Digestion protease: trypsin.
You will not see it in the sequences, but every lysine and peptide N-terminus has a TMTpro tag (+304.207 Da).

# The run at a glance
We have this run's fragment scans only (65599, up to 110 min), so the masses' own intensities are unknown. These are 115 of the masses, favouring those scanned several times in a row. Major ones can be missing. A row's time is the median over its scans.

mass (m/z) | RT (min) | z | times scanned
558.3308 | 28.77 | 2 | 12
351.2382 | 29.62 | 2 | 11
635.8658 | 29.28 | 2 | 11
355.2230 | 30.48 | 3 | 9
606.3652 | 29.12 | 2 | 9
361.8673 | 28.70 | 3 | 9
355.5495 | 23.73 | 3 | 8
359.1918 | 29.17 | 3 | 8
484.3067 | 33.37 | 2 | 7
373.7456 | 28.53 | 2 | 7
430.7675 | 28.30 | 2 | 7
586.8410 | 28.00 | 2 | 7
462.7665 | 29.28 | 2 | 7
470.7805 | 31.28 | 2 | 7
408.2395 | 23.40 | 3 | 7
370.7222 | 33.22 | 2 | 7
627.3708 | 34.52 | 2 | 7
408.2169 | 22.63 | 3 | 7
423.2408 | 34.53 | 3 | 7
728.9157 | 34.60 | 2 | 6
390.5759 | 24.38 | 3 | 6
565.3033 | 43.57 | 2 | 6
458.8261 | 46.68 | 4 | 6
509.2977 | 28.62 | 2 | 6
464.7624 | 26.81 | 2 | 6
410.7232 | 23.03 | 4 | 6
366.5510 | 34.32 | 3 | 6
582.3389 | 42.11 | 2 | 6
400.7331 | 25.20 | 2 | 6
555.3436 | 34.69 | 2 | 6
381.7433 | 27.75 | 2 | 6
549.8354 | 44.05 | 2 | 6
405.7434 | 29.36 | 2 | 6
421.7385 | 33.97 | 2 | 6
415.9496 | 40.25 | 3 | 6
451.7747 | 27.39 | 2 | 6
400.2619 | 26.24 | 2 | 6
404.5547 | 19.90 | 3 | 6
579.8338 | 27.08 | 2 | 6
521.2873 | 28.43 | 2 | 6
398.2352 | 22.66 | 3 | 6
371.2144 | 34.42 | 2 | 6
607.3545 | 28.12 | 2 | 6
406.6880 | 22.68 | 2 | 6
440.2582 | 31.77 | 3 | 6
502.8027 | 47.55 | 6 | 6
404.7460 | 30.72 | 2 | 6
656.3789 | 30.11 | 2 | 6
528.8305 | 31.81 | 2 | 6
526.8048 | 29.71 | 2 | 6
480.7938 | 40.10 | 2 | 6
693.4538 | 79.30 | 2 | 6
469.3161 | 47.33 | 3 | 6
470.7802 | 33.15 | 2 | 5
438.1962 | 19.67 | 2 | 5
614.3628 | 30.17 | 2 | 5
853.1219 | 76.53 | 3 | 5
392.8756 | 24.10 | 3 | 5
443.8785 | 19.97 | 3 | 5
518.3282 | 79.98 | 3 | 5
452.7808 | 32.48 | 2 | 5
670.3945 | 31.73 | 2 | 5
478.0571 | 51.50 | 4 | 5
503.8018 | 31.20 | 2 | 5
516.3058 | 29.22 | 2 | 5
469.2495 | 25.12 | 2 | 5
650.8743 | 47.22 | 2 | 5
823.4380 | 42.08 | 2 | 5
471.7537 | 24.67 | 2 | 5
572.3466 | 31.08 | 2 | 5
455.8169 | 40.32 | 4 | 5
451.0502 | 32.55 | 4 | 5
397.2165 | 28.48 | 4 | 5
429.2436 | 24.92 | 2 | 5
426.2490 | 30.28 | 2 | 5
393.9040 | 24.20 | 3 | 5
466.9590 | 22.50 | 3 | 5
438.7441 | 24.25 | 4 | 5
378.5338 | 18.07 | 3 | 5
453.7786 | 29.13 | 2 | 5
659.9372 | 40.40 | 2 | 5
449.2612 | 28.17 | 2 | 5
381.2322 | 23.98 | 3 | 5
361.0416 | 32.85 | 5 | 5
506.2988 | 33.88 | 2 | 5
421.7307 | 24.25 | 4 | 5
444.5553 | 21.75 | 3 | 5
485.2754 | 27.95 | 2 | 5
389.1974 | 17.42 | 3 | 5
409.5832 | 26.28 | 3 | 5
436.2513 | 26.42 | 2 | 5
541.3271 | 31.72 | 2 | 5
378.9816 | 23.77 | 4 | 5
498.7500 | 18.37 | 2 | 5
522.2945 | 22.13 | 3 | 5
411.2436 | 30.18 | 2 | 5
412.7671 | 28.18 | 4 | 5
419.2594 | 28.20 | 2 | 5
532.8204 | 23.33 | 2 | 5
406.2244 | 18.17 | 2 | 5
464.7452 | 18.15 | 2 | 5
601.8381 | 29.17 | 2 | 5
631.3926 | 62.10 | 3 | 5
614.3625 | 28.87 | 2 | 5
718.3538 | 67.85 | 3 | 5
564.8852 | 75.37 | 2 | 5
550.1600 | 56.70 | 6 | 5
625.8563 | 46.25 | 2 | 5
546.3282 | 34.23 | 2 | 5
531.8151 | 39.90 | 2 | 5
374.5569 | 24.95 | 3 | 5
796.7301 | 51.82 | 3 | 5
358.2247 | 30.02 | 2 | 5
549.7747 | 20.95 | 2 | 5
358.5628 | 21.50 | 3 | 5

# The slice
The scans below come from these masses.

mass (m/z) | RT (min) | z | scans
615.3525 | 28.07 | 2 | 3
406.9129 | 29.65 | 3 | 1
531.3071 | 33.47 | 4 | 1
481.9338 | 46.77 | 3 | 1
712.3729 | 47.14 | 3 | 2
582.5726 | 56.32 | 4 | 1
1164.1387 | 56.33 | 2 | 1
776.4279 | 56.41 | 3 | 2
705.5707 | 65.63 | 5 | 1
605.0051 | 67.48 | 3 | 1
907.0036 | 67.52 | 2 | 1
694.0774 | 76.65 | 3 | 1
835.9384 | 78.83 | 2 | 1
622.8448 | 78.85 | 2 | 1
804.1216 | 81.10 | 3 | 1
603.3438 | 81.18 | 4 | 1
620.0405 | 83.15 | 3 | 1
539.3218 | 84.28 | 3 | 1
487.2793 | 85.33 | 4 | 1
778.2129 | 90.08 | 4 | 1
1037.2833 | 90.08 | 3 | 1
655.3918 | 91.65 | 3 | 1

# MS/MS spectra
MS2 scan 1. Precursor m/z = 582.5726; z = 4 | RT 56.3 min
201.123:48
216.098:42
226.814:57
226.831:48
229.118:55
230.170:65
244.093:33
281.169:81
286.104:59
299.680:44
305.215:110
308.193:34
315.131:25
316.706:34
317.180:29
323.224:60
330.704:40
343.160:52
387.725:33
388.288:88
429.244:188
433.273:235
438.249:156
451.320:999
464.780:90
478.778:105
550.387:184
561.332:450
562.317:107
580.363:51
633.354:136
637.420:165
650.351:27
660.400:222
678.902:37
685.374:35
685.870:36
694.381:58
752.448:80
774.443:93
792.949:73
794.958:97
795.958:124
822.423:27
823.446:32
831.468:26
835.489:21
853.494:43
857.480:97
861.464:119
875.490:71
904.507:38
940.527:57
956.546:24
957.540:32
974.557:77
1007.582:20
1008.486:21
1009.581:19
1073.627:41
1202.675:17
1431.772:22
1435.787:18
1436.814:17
Peptide candidates:
  QQVNTVVENASTDSVK [99%]
Fragment assignments:
int TV 201.123
int NT 216.098
int VE 229.118
int EN 244.093
whole tag 305.215
int ENA 315.131
int VEN 343.160
b1 433.273
y1 451.320
y2 550.387
b2 561.332
y3 637.420
b3 660.400
y4 752.448
b4 774.443
y5-H2O 835.489
y5 853.494
b5-H2O 857.480
b5 875.490
y6 940.527
b6-H2O 956.546
b6-NH3 957.540
b6 974.557
b7 1073.627
b8 1202.675

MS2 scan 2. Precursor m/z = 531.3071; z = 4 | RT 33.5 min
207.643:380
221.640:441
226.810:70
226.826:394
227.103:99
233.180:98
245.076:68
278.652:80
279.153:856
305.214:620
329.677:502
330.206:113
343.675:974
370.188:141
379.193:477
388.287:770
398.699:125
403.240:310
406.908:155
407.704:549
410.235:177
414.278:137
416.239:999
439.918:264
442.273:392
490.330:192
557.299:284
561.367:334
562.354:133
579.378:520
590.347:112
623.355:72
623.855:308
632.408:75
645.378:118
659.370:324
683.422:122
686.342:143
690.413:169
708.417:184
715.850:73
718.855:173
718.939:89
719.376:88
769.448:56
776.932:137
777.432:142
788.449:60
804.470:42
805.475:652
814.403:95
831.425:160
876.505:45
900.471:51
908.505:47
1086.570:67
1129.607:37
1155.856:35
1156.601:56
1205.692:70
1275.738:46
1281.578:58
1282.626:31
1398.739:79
Peptide candidates:
  HDEAGKAPEKQ [99%]
Fragment assignments:
b1²⁺ 221.640
int PE 227.103
int DE 245.076
b2²⁺ 279.153
whole tag 305.214
b3²⁺ 343.675
b4-H2O²⁺ 370.188
b4²⁺ 379.193
b5-H2O²⁺ 398.699
y4²⁺ 403.240
b5²⁺ 407.704
a1 414.278
b6³⁺ 416.239
b7³⁺ 439.918
b1 442.273
int GK 490.330
b2 557.299
y2-H2O 561.367
y2-NH3 562.354
y2 579.378
b6²⁺ 623.855
int AGKA 632.408
b7²⁺ 659.370
y7²⁺ 683.422
b3 686.342
y3-H2O 690.413
y3 708.417
y8²⁺ 718.939
y4-NH3 788.449
y4 805.475
b5 814.403
y5 876.505

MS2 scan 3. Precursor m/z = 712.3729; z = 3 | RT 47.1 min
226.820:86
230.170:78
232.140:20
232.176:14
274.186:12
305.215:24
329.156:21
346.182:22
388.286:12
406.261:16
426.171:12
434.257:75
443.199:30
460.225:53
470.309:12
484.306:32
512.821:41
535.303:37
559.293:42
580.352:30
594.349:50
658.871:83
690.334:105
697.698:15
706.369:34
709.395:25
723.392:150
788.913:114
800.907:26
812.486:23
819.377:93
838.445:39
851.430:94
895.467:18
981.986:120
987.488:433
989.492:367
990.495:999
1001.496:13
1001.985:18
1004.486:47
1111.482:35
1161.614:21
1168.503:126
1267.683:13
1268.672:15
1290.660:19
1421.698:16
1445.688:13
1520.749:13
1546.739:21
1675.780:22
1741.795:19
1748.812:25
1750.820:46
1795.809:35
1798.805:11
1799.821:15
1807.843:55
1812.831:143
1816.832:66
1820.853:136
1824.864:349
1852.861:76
Peptide candidates:
  ETKGYEEMVNNGR [99%]
Fragment assignments:
y2 232.140
whole tag 305.215
y3-NH3 329.156
y3 346.182
a1 406.261
b1 434.257
y4-NH3 443.199
y4 460.225
b3²⁺ 484.306
b4²⁺ 512.821
b2 535.303
y5 559.293
b5²⁺ 594.349
b6²⁺ 658.871
y6 690.334
p-H2O³⁺ 706.369
b7²⁺ 723.392
b8²⁺ 788.913
y11²⁺ 800.907
y7 819.377
b9²⁺ 838.445
y12²⁺ 851.430
b10²⁺ 895.467
y9 1111.482
y10 1168.503

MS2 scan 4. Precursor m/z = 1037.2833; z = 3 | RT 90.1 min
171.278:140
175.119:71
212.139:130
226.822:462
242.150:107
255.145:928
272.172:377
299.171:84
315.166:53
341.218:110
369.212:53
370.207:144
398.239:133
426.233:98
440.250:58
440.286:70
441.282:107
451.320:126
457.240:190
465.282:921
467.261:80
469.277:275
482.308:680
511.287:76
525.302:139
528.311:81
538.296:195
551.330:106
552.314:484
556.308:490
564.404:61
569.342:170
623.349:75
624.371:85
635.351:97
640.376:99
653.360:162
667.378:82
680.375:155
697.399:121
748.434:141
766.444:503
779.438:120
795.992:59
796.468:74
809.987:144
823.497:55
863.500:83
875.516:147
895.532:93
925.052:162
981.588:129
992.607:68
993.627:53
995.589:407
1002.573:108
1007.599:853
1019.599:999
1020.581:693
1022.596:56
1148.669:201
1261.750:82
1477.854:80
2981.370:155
Peptide candidates:
  VLVNDKGGNLMVLPLDQMLK [90%]
Fragment assignments:
y1 451.320
y2 564.404
b10²⁺ 809.987
y4 823.497
b11²⁺ 875.516
b12²⁺ 925.052
b13²⁺ 981.588
y7 1148.669
y8 1261.750

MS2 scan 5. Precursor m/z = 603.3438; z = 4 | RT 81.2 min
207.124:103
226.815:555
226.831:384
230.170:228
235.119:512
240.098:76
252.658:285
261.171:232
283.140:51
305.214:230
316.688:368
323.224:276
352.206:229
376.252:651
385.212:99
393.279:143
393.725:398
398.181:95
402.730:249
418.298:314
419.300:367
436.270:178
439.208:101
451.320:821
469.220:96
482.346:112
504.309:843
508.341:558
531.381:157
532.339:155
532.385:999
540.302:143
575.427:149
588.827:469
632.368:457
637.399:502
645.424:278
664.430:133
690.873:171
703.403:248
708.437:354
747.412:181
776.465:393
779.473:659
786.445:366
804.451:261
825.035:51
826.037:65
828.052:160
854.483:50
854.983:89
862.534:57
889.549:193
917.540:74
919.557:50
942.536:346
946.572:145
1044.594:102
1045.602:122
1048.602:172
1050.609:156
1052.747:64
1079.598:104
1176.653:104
Peptide candidates:
  AQQATLLGFPHYAAWK [99%]
Fragment assignments:
int PH-CO 207.124
int PH 235.119
whole tag 305.214
b1 376.252
int PHY 398.181
int GFPH 439.208
y1 451.320
int PHYA 469.220
b2 504.309
y6²⁺ 540.302
y7²⁺ 588.827
b3 632.368
y2 637.399
y9²⁺ 690.873
b4 703.403
y3 708.437
y10²⁺ 747.412
y4 779.473
b5-H2O 786.445
b5 804.451
y12²⁺ 854.483
y12²⁺ isotope 854.983
b6 917.540
y5 942.536
y6 1079.598
y7 1176.653
Apparently also in the isolation window: NILMIGPTGVGK, 3+, precursor 603.37. Ions: y2 508.341, b2 532.339, b3 645.424, y4 664.430, b4 776.465, y6 862.534, b5 889.549, y7 919.557, b6 946.572

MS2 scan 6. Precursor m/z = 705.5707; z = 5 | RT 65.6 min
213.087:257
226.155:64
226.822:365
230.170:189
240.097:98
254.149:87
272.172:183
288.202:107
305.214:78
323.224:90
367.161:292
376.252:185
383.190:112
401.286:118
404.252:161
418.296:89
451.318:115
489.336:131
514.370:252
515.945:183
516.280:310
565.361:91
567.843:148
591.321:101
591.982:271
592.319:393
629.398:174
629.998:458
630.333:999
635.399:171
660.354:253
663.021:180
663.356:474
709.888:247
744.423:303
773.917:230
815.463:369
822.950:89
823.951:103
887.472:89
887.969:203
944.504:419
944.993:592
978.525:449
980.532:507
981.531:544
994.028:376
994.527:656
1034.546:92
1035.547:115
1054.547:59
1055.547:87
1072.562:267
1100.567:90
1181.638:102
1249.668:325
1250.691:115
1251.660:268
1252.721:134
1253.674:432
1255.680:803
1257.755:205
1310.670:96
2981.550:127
Peptide candidates:
  ALTYHGPHHVQVENVPDPGVEQADDIILR [99%]
Fragment assignments:
int PGV 254.149
y2 288.202
whole tag 305.214
int PDPG 367.161
b1 376.252
int PGVE 383.190
y3 401.286
b2 489.336
y4 514.370
b11³⁺ 515.945
b11³⁺ isotope 516.280
b8²⁺ 591.321
b13³⁺ 591.982
b13³⁺ isotope 592.319
y5 629.398
b14³⁺ 629.998
b14³⁺ isotope 630.333
b15³⁺ 663.021
y12²⁺ 663.356
y6 744.423
y7 815.463
b12²⁺ 822.950
b13²⁺ 887.472
b15²⁺ 994.028
b15²⁺ isotope 994.527
y9-H2O 1054.547
y9-NH3 1055.547
y9 1072.562
b8 1181.638

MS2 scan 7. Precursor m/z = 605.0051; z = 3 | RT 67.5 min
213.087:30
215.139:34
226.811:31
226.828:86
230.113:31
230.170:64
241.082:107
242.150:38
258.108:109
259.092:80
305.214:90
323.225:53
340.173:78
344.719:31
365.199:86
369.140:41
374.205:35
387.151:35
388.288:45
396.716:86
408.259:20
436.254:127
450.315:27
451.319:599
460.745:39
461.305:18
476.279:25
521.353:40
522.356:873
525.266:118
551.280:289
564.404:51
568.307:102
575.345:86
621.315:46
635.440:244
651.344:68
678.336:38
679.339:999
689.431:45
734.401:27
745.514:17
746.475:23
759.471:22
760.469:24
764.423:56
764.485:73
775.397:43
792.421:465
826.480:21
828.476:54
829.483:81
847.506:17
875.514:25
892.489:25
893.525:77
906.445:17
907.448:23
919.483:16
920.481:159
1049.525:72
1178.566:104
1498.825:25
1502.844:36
Peptide candidates:
  MDQLQEEIAK [99%]
Fragment assignments:
int QE-CO 230.113
int EE-H2O 241.082
int QL 242.150
int QE 258.108
int EE 259.092
whole tag 305.214
int QEE-H2O 369.140
int QEE 387.151
a1 408.259
b1 436.254
y1 451.319
y2 522.356
b2 551.280
y3 635.440
a3 651.344
b3 679.339
y4-H2O 746.475
y4 764.485
b4-NH3 775.397
b4 792.421
y5-H2O 875.514
a5 892.489
y5 893.525
b5 920.481
b6 1049.525
b7 1178.566

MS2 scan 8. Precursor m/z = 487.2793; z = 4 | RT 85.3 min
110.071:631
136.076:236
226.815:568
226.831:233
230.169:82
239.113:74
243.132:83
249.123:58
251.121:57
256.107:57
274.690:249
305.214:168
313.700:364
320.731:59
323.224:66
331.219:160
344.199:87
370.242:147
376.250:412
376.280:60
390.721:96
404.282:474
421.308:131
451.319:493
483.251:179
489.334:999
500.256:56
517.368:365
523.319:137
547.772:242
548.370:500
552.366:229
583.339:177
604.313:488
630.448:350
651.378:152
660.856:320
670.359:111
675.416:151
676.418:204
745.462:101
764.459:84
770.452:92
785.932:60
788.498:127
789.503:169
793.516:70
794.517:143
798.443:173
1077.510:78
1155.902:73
Peptide candidates:
  ALHLLEFMGLADRR [99%]
Fragment assignments:
immonium H 110.071
whole tag 305.214
b3²⁺ 313.700
y2 331.219
y6²⁺ 344.199
b4²⁺ 370.242
b1 376.250
y8²⁺ 483.251
b2 489.334
y4-NH3 500.256
y9²⁺ 547.772
y10²⁺ 604.313
y11²⁺ 660.856
y6-NH3 670.359
y13²⁺ 785.932
y9-NH3 1077.510

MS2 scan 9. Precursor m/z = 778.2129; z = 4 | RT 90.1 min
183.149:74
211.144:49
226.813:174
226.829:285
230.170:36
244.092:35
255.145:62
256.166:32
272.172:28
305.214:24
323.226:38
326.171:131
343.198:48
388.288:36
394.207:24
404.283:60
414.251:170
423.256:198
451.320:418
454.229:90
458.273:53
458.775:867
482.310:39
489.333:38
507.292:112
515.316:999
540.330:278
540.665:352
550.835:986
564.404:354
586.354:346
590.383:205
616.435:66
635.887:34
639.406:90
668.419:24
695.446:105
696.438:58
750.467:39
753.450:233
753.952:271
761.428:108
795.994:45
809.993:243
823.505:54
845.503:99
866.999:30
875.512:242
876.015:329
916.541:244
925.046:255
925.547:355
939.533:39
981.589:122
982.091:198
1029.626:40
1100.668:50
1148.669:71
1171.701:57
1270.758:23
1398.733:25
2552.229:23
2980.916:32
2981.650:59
Same neutral mass as scan 4, in a different charge state and at about the same time. The peaks in common include that scan's b10²⁺, b11²⁺, b12²⁺, b13²⁺, y1, y2, y4 and y7.
Peptide candidates:
  VLVNDKGGNLMVLPLDQMLK [99%]
Fragment assignments:
whole tag 305.214
int PLD 326.171
b1 404.283
y1 451.320
int PLDQ 454.229
y2 564.404
b3 616.435
b6²⁺ 639.406
y3 695.446
b9²⁺ 753.450
b9²⁺ isotope 753.952
b10²⁺ 809.993
y4 823.505
b5 845.503
b11-NH3²⁺ 866.999
b11²⁺ 875.512
b11²⁺ isotope 876.015
b12-NH3²⁺ 916.541
b12²⁺ 925.046
b12²⁺ isotope 925.547
b13²⁺ 981.589
b13²⁺ isotope 982.091
y7 1148.669

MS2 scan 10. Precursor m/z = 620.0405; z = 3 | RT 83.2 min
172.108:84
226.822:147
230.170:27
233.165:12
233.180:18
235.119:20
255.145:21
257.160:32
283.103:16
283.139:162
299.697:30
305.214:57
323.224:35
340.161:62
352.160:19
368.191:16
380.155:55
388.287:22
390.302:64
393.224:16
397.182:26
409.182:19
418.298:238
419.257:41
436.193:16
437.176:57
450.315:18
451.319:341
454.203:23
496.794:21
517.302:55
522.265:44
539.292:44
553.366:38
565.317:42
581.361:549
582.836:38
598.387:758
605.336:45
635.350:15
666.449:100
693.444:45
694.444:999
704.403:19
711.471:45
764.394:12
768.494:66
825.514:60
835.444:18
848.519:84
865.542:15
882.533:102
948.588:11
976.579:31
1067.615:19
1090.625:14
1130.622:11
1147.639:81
Peptide candidates:
  IYLPGQGGGIFK [99%]
Fragment assignments:
int PGQ 283.139
y2²⁺ 299.697
whole tag 305.214
int PGQG 340.161
a1 390.302
int PGQGG 397.182
b1 418.298
y1 451.319
int PGQGGG 454.203
a2 553.366
b2 581.361
y9²⁺ 582.836
y2 598.387
a3 666.449
b3 694.444
y3 711.471
y4 768.494
y5 825.514
b5 848.519
y6 882.533
a6 948.588
b6 976.579
y8 1067.615
b8 1090.625
b9-NH3 1130.622
b9 1147.639

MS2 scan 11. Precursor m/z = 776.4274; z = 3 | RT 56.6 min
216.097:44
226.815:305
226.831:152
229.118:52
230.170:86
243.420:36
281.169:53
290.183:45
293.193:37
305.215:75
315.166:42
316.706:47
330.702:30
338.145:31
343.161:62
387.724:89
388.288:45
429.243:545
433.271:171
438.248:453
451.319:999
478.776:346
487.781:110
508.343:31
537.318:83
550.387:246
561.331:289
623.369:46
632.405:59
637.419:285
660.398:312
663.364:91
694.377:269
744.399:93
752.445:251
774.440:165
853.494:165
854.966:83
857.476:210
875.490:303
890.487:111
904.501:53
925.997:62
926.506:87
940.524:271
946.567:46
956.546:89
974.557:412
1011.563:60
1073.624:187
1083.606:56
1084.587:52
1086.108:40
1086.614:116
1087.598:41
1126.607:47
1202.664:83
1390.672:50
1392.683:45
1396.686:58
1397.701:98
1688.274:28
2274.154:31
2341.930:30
Same neutral mass as scan 1, at another charge and at about the same time. The peaks in common include scan 1's b7, b8, y1, y2, y3, y4, y5 and y6.
Peptide candidates:
  QQVNTVVENASTDSVK [99%]
Fragment assignments:
int NT 216.097
int VE 229.118
whole tag 305.215
int VNT 315.166
int VEN 343.161
b1 433.271
y1 451.319
y2 550.387
b2 561.331
a3 632.405
y3 637.419
b3 660.398
y4 752.445
b4 774.440
y5 853.494
b5-H2O 857.476
b5 875.490
y6 940.524
a6 946.567
b6-H2O 956.546
b6 974.557
y7 1011.563
b7 1073.624
b8 1202.664

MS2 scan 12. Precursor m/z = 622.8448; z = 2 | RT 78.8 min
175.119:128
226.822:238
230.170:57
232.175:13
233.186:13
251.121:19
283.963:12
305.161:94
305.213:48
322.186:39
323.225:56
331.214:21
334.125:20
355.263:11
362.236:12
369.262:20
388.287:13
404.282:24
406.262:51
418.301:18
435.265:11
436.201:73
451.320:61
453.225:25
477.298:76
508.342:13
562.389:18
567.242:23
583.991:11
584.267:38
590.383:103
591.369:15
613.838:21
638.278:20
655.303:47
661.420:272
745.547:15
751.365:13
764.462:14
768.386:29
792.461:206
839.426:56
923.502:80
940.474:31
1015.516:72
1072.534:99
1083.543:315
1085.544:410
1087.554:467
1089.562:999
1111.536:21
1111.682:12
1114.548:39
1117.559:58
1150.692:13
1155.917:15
Peptide candidates:
  TAIAMMFR [99%]
Fragment assignments:
y1 175.119
y2-NH3 305.161
whole tag 305.213
y2 322.186
int AMM 334.125
b1 406.262
y3-NH3 436.201
y3 453.225
b2 477.298
a3 562.389
y4-NH3 567.242
y4 584.267
b3 590.383
p-H2O²⁺ 613.838
y5-NH3 638.278
y5 655.303
b4 661.420
y6-NH3 751.365
a5 764.462
y6 768.386
b5 792.461
y7 839.426
b6 923.502

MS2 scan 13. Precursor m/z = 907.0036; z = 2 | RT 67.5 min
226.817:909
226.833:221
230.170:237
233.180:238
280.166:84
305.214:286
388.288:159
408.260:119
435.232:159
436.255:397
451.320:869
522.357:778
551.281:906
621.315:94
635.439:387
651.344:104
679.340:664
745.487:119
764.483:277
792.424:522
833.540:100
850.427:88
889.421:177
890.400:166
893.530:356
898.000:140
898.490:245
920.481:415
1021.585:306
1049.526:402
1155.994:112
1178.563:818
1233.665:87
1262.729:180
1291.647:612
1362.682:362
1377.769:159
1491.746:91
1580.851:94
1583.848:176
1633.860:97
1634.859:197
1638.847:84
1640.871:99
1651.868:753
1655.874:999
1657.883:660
Same neutral mass as scan 7, at another charge and at about the same time. The peaks in common include scan 7's b5, b6, b7, y1, y2, y3, y4 and y5.
Peptide candidates:
  MDQLQEEIAK [99%]
Fragment assignments:
whole tag 305.214
a1 408.260
b1 436.255
y1 451.320
y2 522.357
b2 551.281
y3 635.439
a3 651.344
b3 679.340
y4 764.483
b4 792.424
y5 893.530
p-H2O²⁺ 898.000
p-NH3²⁺ 898.490
b5 920.481
y6 1021.585
b6 1049.526
b7 1178.563
y8 1262.729
b8 1291.647
b9 1362.682

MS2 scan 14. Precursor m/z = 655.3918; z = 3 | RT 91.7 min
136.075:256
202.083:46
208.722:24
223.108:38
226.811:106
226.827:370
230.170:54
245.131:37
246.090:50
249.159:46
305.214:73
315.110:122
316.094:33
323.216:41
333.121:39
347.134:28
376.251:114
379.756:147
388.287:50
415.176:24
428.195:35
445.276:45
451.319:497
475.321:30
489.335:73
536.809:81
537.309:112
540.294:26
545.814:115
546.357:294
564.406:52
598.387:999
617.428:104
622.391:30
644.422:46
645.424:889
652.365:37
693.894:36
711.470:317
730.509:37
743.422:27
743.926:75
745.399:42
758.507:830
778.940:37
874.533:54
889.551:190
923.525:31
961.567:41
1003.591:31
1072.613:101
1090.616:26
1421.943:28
Peptide candidates:
  ALGVLMNSYIFK [99%]
Fragment assignments:
immonium Y 136.075
int NS 202.083
int LM 245.131
int MN 246.090
whole tag 305.214
int MNS-H2O 315.110
int MNS 333.121
b1 376.251
y1 451.319
b2 489.335
b3 546.357
y2 598.387
a4 617.428
b4 645.424
y3 711.470
a5 730.509
b5 758.507
y4 874.533
b6 889.551
y5 961.567
b7 1003.591
b8-H2O 1072.613
b8 1090.616

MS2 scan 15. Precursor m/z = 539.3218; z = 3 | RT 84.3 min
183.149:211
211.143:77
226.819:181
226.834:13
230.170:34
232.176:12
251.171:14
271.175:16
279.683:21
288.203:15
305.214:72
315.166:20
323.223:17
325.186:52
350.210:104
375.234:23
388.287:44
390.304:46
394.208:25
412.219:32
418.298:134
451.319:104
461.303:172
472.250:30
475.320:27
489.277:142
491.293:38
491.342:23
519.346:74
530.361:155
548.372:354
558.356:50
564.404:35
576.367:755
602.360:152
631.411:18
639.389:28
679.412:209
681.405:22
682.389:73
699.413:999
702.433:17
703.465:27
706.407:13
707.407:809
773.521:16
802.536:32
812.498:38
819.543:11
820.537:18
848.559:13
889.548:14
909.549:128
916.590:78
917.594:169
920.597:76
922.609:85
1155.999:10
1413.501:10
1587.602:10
Peptide candidates:
  LTGMPIPLNSLR [99%]
Fragment assignments:
int PI-CO 183.149
int PI 211.143
y2-NH3 271.175
y2 288.203
whole tag 305.214
int LNS 315.166
int PLN 325.186
y6²⁺ 350.210
y3 375.234
a1 390.304
int PLNS 412.219
b1 418.298
y4-NH3 472.250
y4 489.277
b2 519.346
a3 548.372
b3-H2O 558.356
b3 576.367
y5 602.360
a4 679.412
y6-H2O 681.405
y6-NH3 682.389
y6 699.413
b4 707.407
y7 812.498
y8 909.549

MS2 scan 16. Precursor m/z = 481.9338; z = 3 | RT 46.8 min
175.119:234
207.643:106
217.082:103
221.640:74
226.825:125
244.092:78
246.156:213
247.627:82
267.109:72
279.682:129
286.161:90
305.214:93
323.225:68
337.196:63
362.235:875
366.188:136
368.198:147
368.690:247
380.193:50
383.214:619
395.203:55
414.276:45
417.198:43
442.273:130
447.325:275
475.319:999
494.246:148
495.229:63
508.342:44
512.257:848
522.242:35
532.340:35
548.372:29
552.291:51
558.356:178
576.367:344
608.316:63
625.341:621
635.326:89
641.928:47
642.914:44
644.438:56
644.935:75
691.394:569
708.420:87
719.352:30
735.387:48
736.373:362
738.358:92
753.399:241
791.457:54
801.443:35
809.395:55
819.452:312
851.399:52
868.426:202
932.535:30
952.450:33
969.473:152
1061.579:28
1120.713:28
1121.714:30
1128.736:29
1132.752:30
Peptide candidates:
  GITDQLEHAR [99%]
Fragment assignments:
y1 175.119
int TD 217.082
int DQ 244.092
y2 246.156
y4-H2O²⁺ 247.627
int EH 267.109
whole tag 305.214
b1 362.235
y3-NH3 366.188
y6-H2O²⁺ 368.198
y6-NH3²⁺ 368.690
int LEH 380.193
y3 383.214
a2 447.325
b2 475.319
y4-H2O 494.246
y4-NH3 495.229
y4 512.257
a3 548.372
b3-H2O 558.356
b3 576.367
y5-NH3 608.316
y5 625.341
b4 691.394
y6-H2O 735.387
y6-NH3 736.373
y6 753.399
a5 791.457
b5-H2O 801.443
b5 819.452
y7-NH3 851.399
y7 868.426
b6 932.535
y8-NH3 952.450
y8 969.473
b7 1061.579

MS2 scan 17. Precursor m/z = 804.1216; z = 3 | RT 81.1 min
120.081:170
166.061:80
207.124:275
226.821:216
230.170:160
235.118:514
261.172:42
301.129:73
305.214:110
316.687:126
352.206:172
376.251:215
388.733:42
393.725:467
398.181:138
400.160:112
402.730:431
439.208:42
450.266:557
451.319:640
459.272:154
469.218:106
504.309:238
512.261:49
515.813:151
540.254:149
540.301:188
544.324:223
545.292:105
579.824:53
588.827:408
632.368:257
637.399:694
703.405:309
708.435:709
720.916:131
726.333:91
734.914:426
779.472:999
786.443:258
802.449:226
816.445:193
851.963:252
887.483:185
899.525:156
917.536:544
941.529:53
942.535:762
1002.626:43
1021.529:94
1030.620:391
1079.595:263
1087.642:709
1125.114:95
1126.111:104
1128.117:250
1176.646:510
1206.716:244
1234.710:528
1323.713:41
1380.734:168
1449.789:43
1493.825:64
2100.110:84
The same neutral mass as scan 5, in a different charge state and at about the same time. The peaks in common include scan 5's y2, y3, y4, y5, y6, y6²⁺, y7 and y7²⁺.
Peptide candidates:
  AQQATLLGFPHYAAWK [99%]
Fragment assignments:
immonium F 120.081
int PH-CO 207.124
int PH 235.118
int HY 301.129
whole tag 305.214
b1 376.251
int PHY 398.181
int GFPH 439.208
y1 451.319
int PHYA 469.218
b2 504.309
int PHYAA 540.254
y6²⁺ 540.301
y7²⁺ 588.827
b3 632.368
y2 637.399
b4 703.405
y3 708.435
int PHYAAW 726.333
b11²⁺ 734.914
y4 779.472
b5-H2O 786.443
b12²⁺ 816.445
b13²⁺ 851.963
b14²⁺ 887.483
b6-H2O 899.525
b6 917.536
y5 942.535
a7 1002.626
b7 1030.620
y6 1079.595
b8 1087.642
y7 1176.646
a9 1206.716
b9 1234.710
y8 1323.713
y9 1380.734
y10 1493.825

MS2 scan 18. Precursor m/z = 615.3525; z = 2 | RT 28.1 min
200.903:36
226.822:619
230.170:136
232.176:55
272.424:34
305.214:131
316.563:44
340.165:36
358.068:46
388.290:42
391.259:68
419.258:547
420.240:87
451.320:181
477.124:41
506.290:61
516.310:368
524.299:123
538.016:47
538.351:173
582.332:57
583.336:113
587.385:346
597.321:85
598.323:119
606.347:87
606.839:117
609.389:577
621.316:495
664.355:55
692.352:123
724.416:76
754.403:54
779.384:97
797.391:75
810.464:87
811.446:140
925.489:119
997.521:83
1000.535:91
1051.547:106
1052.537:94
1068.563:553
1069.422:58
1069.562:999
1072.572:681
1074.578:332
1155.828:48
Peptide candidates: not identified

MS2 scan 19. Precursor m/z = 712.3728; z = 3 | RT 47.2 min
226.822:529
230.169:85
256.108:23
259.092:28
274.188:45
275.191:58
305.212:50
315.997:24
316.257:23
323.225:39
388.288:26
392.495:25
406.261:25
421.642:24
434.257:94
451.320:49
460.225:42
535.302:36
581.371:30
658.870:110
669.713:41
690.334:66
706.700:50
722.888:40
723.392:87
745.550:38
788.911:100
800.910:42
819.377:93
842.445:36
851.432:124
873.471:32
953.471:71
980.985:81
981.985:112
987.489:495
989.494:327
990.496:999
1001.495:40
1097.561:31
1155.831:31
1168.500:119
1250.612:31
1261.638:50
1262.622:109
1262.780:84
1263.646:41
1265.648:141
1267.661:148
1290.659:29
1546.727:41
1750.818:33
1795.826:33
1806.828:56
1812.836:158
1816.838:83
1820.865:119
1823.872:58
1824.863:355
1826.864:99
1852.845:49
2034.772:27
The same precursor as scan 3 and at about the same time. The peaks in common include that scan's b7²⁺, b8²⁺, y4, y6, y7, y10, y11²⁺ and y12²⁺.
Peptide candidates:
  ETKGYEEMVNNGR [99%]
Fragment assignments:
whole tag 305.212
a1 406.261
b1 434.257
y4 460.225
b2 535.302
b6²⁺ 658.870
y6 690.334
p-NH3³⁺ 706.700
b7²⁺ 723.392
b8²⁺ 788.911
y11²⁺ 800.910
y7 819.377
y12²⁺ 851.432
y10 1168.500

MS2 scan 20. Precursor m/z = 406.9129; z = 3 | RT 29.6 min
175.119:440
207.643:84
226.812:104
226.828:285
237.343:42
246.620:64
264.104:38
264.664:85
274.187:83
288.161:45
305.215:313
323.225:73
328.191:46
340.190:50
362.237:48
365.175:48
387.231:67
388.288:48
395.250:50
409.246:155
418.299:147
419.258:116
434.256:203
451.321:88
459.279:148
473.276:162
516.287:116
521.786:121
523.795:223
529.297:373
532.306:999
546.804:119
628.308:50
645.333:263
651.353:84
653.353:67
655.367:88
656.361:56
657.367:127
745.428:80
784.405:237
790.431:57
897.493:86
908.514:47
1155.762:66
Peptide candidates:
  LRENQVR [95%]
Fragment assignments:
y1 175.119
y2 274.187
whole tag 305.215
b4²⁺ 409.246
b1 418.299
b5²⁺ 473.276
y4 516.287
y5-NH3 628.308
y5 645.333
y6-NH3 784.405

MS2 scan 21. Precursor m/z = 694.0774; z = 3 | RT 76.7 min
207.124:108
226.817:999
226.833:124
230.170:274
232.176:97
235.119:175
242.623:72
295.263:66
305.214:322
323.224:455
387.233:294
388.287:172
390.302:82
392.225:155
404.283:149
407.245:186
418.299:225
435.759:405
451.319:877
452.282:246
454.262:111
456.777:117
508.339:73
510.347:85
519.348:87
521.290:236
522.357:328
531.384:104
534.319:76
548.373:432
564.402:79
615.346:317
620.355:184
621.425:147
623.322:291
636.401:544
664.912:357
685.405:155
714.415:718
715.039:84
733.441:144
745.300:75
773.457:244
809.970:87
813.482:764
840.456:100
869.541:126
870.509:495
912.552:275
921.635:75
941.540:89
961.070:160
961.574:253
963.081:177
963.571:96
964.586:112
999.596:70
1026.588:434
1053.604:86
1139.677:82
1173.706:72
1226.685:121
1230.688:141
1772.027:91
Peptide candidates:
  FYVVVNIAPHNAK [99%]
Fragment assignments:
int PH-CO 207.124
int PH 235.119
whole tag 305.214
y4²⁺ 387.233
y5²⁺ 435.759
y1 451.319
b1 452.282
y2 522.357
b2 615.346
y3 636.401
b3 714.415
y11²⁺ 733.441
y4 773.457
b4 813.482
y5 870.509
b5 912.552
y6 941.540
b6 1026.588
b7 1139.677

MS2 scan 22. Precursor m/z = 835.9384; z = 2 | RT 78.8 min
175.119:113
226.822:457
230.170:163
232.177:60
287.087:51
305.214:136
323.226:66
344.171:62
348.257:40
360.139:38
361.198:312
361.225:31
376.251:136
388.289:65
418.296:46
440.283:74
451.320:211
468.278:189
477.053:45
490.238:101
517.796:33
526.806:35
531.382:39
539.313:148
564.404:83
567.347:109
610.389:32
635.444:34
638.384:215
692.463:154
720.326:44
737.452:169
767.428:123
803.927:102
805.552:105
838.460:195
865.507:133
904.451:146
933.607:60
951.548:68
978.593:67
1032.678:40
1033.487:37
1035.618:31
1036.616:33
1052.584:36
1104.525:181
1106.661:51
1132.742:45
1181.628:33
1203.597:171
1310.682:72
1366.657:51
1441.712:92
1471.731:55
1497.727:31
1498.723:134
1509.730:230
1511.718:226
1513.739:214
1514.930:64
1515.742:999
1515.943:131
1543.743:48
Peptide candidates:
  YVAEAITEEWR [99%]
Fragment assignments:
y1 175.119
whole tag 305.214
y2-NH3 344.171
int TEE 360.139
y2 361.198
a1 440.283
b1 468.278
y3 490.238
b2 567.347
a3 610.389
b3 638.384
y5 720.326
b4 767.428
b5 838.460
y7 904.451
b6 951.548
y8 1033.487
b7 1052.584
y9 1104.525
b8 1181.628
y10 1203.597
b9 1310.682
Apparently also in the isolation window: AYVVQLGALK, 2+, precursor 835.53. Ions: y1 451.320, b2 539.313, y2 564.404, y3 635.444, y4 692.463, b4 737.452, b5 865.507, y6 933.607, b6 978.593, y7 1032.678, b7 1035.618

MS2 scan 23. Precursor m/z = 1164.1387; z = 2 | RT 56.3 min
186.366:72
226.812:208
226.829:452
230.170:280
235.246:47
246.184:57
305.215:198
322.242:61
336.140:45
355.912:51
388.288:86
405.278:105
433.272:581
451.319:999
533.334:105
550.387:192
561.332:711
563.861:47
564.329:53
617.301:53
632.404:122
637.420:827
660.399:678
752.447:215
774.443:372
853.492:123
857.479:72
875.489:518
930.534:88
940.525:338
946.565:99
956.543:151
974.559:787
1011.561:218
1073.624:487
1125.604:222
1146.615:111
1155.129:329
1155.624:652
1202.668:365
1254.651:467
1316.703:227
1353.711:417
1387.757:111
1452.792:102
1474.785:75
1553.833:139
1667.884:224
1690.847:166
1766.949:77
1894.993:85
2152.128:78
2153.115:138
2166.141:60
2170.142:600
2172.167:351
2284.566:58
Same neutral mass as scan 1, at another charge and at about the same time. Shared peaks include that scan's b7, b8, y1, y2, y3, y4, y5 and y6.
Peptide candidates:
  QQVNTVVENASTDSVK [99%]
Fragment assignments:
whole tag 305.215
a1 405.278
b1 433.272
y1 451.319
a2 533.334
y2 550.387
b2 561.332
a3 632.404
y3 637.420
b3 660.399
y4 752.447
b4 774.443
y5 853.492
b5-H2O 857.479
b5 875.489
y6 940.525
a6 946.565
b6-H2O 956.543
b6 974.559
y7 1011.561
b7 1073.624
y8 1125.604
p-H2O²⁺ 1155.129
p-NH3²⁺ 1155.624
b8 1202.668
y9 1254.651
b9 1316.703
y10 1353.711
b10 1387.757
y11 1452.792
b11 1474.785
y12 1553.833
y13 1667.884
b13 1690.847
y14 1766.949
y15 1894.993

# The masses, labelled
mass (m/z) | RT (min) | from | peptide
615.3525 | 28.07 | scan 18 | no label
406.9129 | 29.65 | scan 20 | LRENQVR
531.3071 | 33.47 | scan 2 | HDEAGKAPEKQ
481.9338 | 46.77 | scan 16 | GITDQLEHAR
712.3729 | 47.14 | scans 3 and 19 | ETKGYEEMVNNGR
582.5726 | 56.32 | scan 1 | QQVNTVVENASTDSVK
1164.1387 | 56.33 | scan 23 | QQVNTVVENASTDSVK
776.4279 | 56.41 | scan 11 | QQVNTVVENASTDSVK
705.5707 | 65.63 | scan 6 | ALTYHGPHHVQVENVPDPGVEQADDIILR
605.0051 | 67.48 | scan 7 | MDQLQEEIAK
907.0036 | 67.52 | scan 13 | MDQLQEEIAK
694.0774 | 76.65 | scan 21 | FYVVVNIAPHNAK
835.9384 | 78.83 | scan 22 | YVAEAITEEWR
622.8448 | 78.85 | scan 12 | TAIAMMFR
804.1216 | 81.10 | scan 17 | AQQATLLGFPHYAAWK
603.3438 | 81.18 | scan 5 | AQQATLLGFPHYAAWK
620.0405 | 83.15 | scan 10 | IYLPGQGGGIFK
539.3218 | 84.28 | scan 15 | LTGMPIPLNSLR
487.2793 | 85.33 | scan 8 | ALHLLEFMGLADRR
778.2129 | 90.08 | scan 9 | VLVNDKGGNLMVLPLDQMLK
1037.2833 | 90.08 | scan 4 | VLVNDKGGNLMVLPLDQMLK
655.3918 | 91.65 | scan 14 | ALGVLMNSYIFK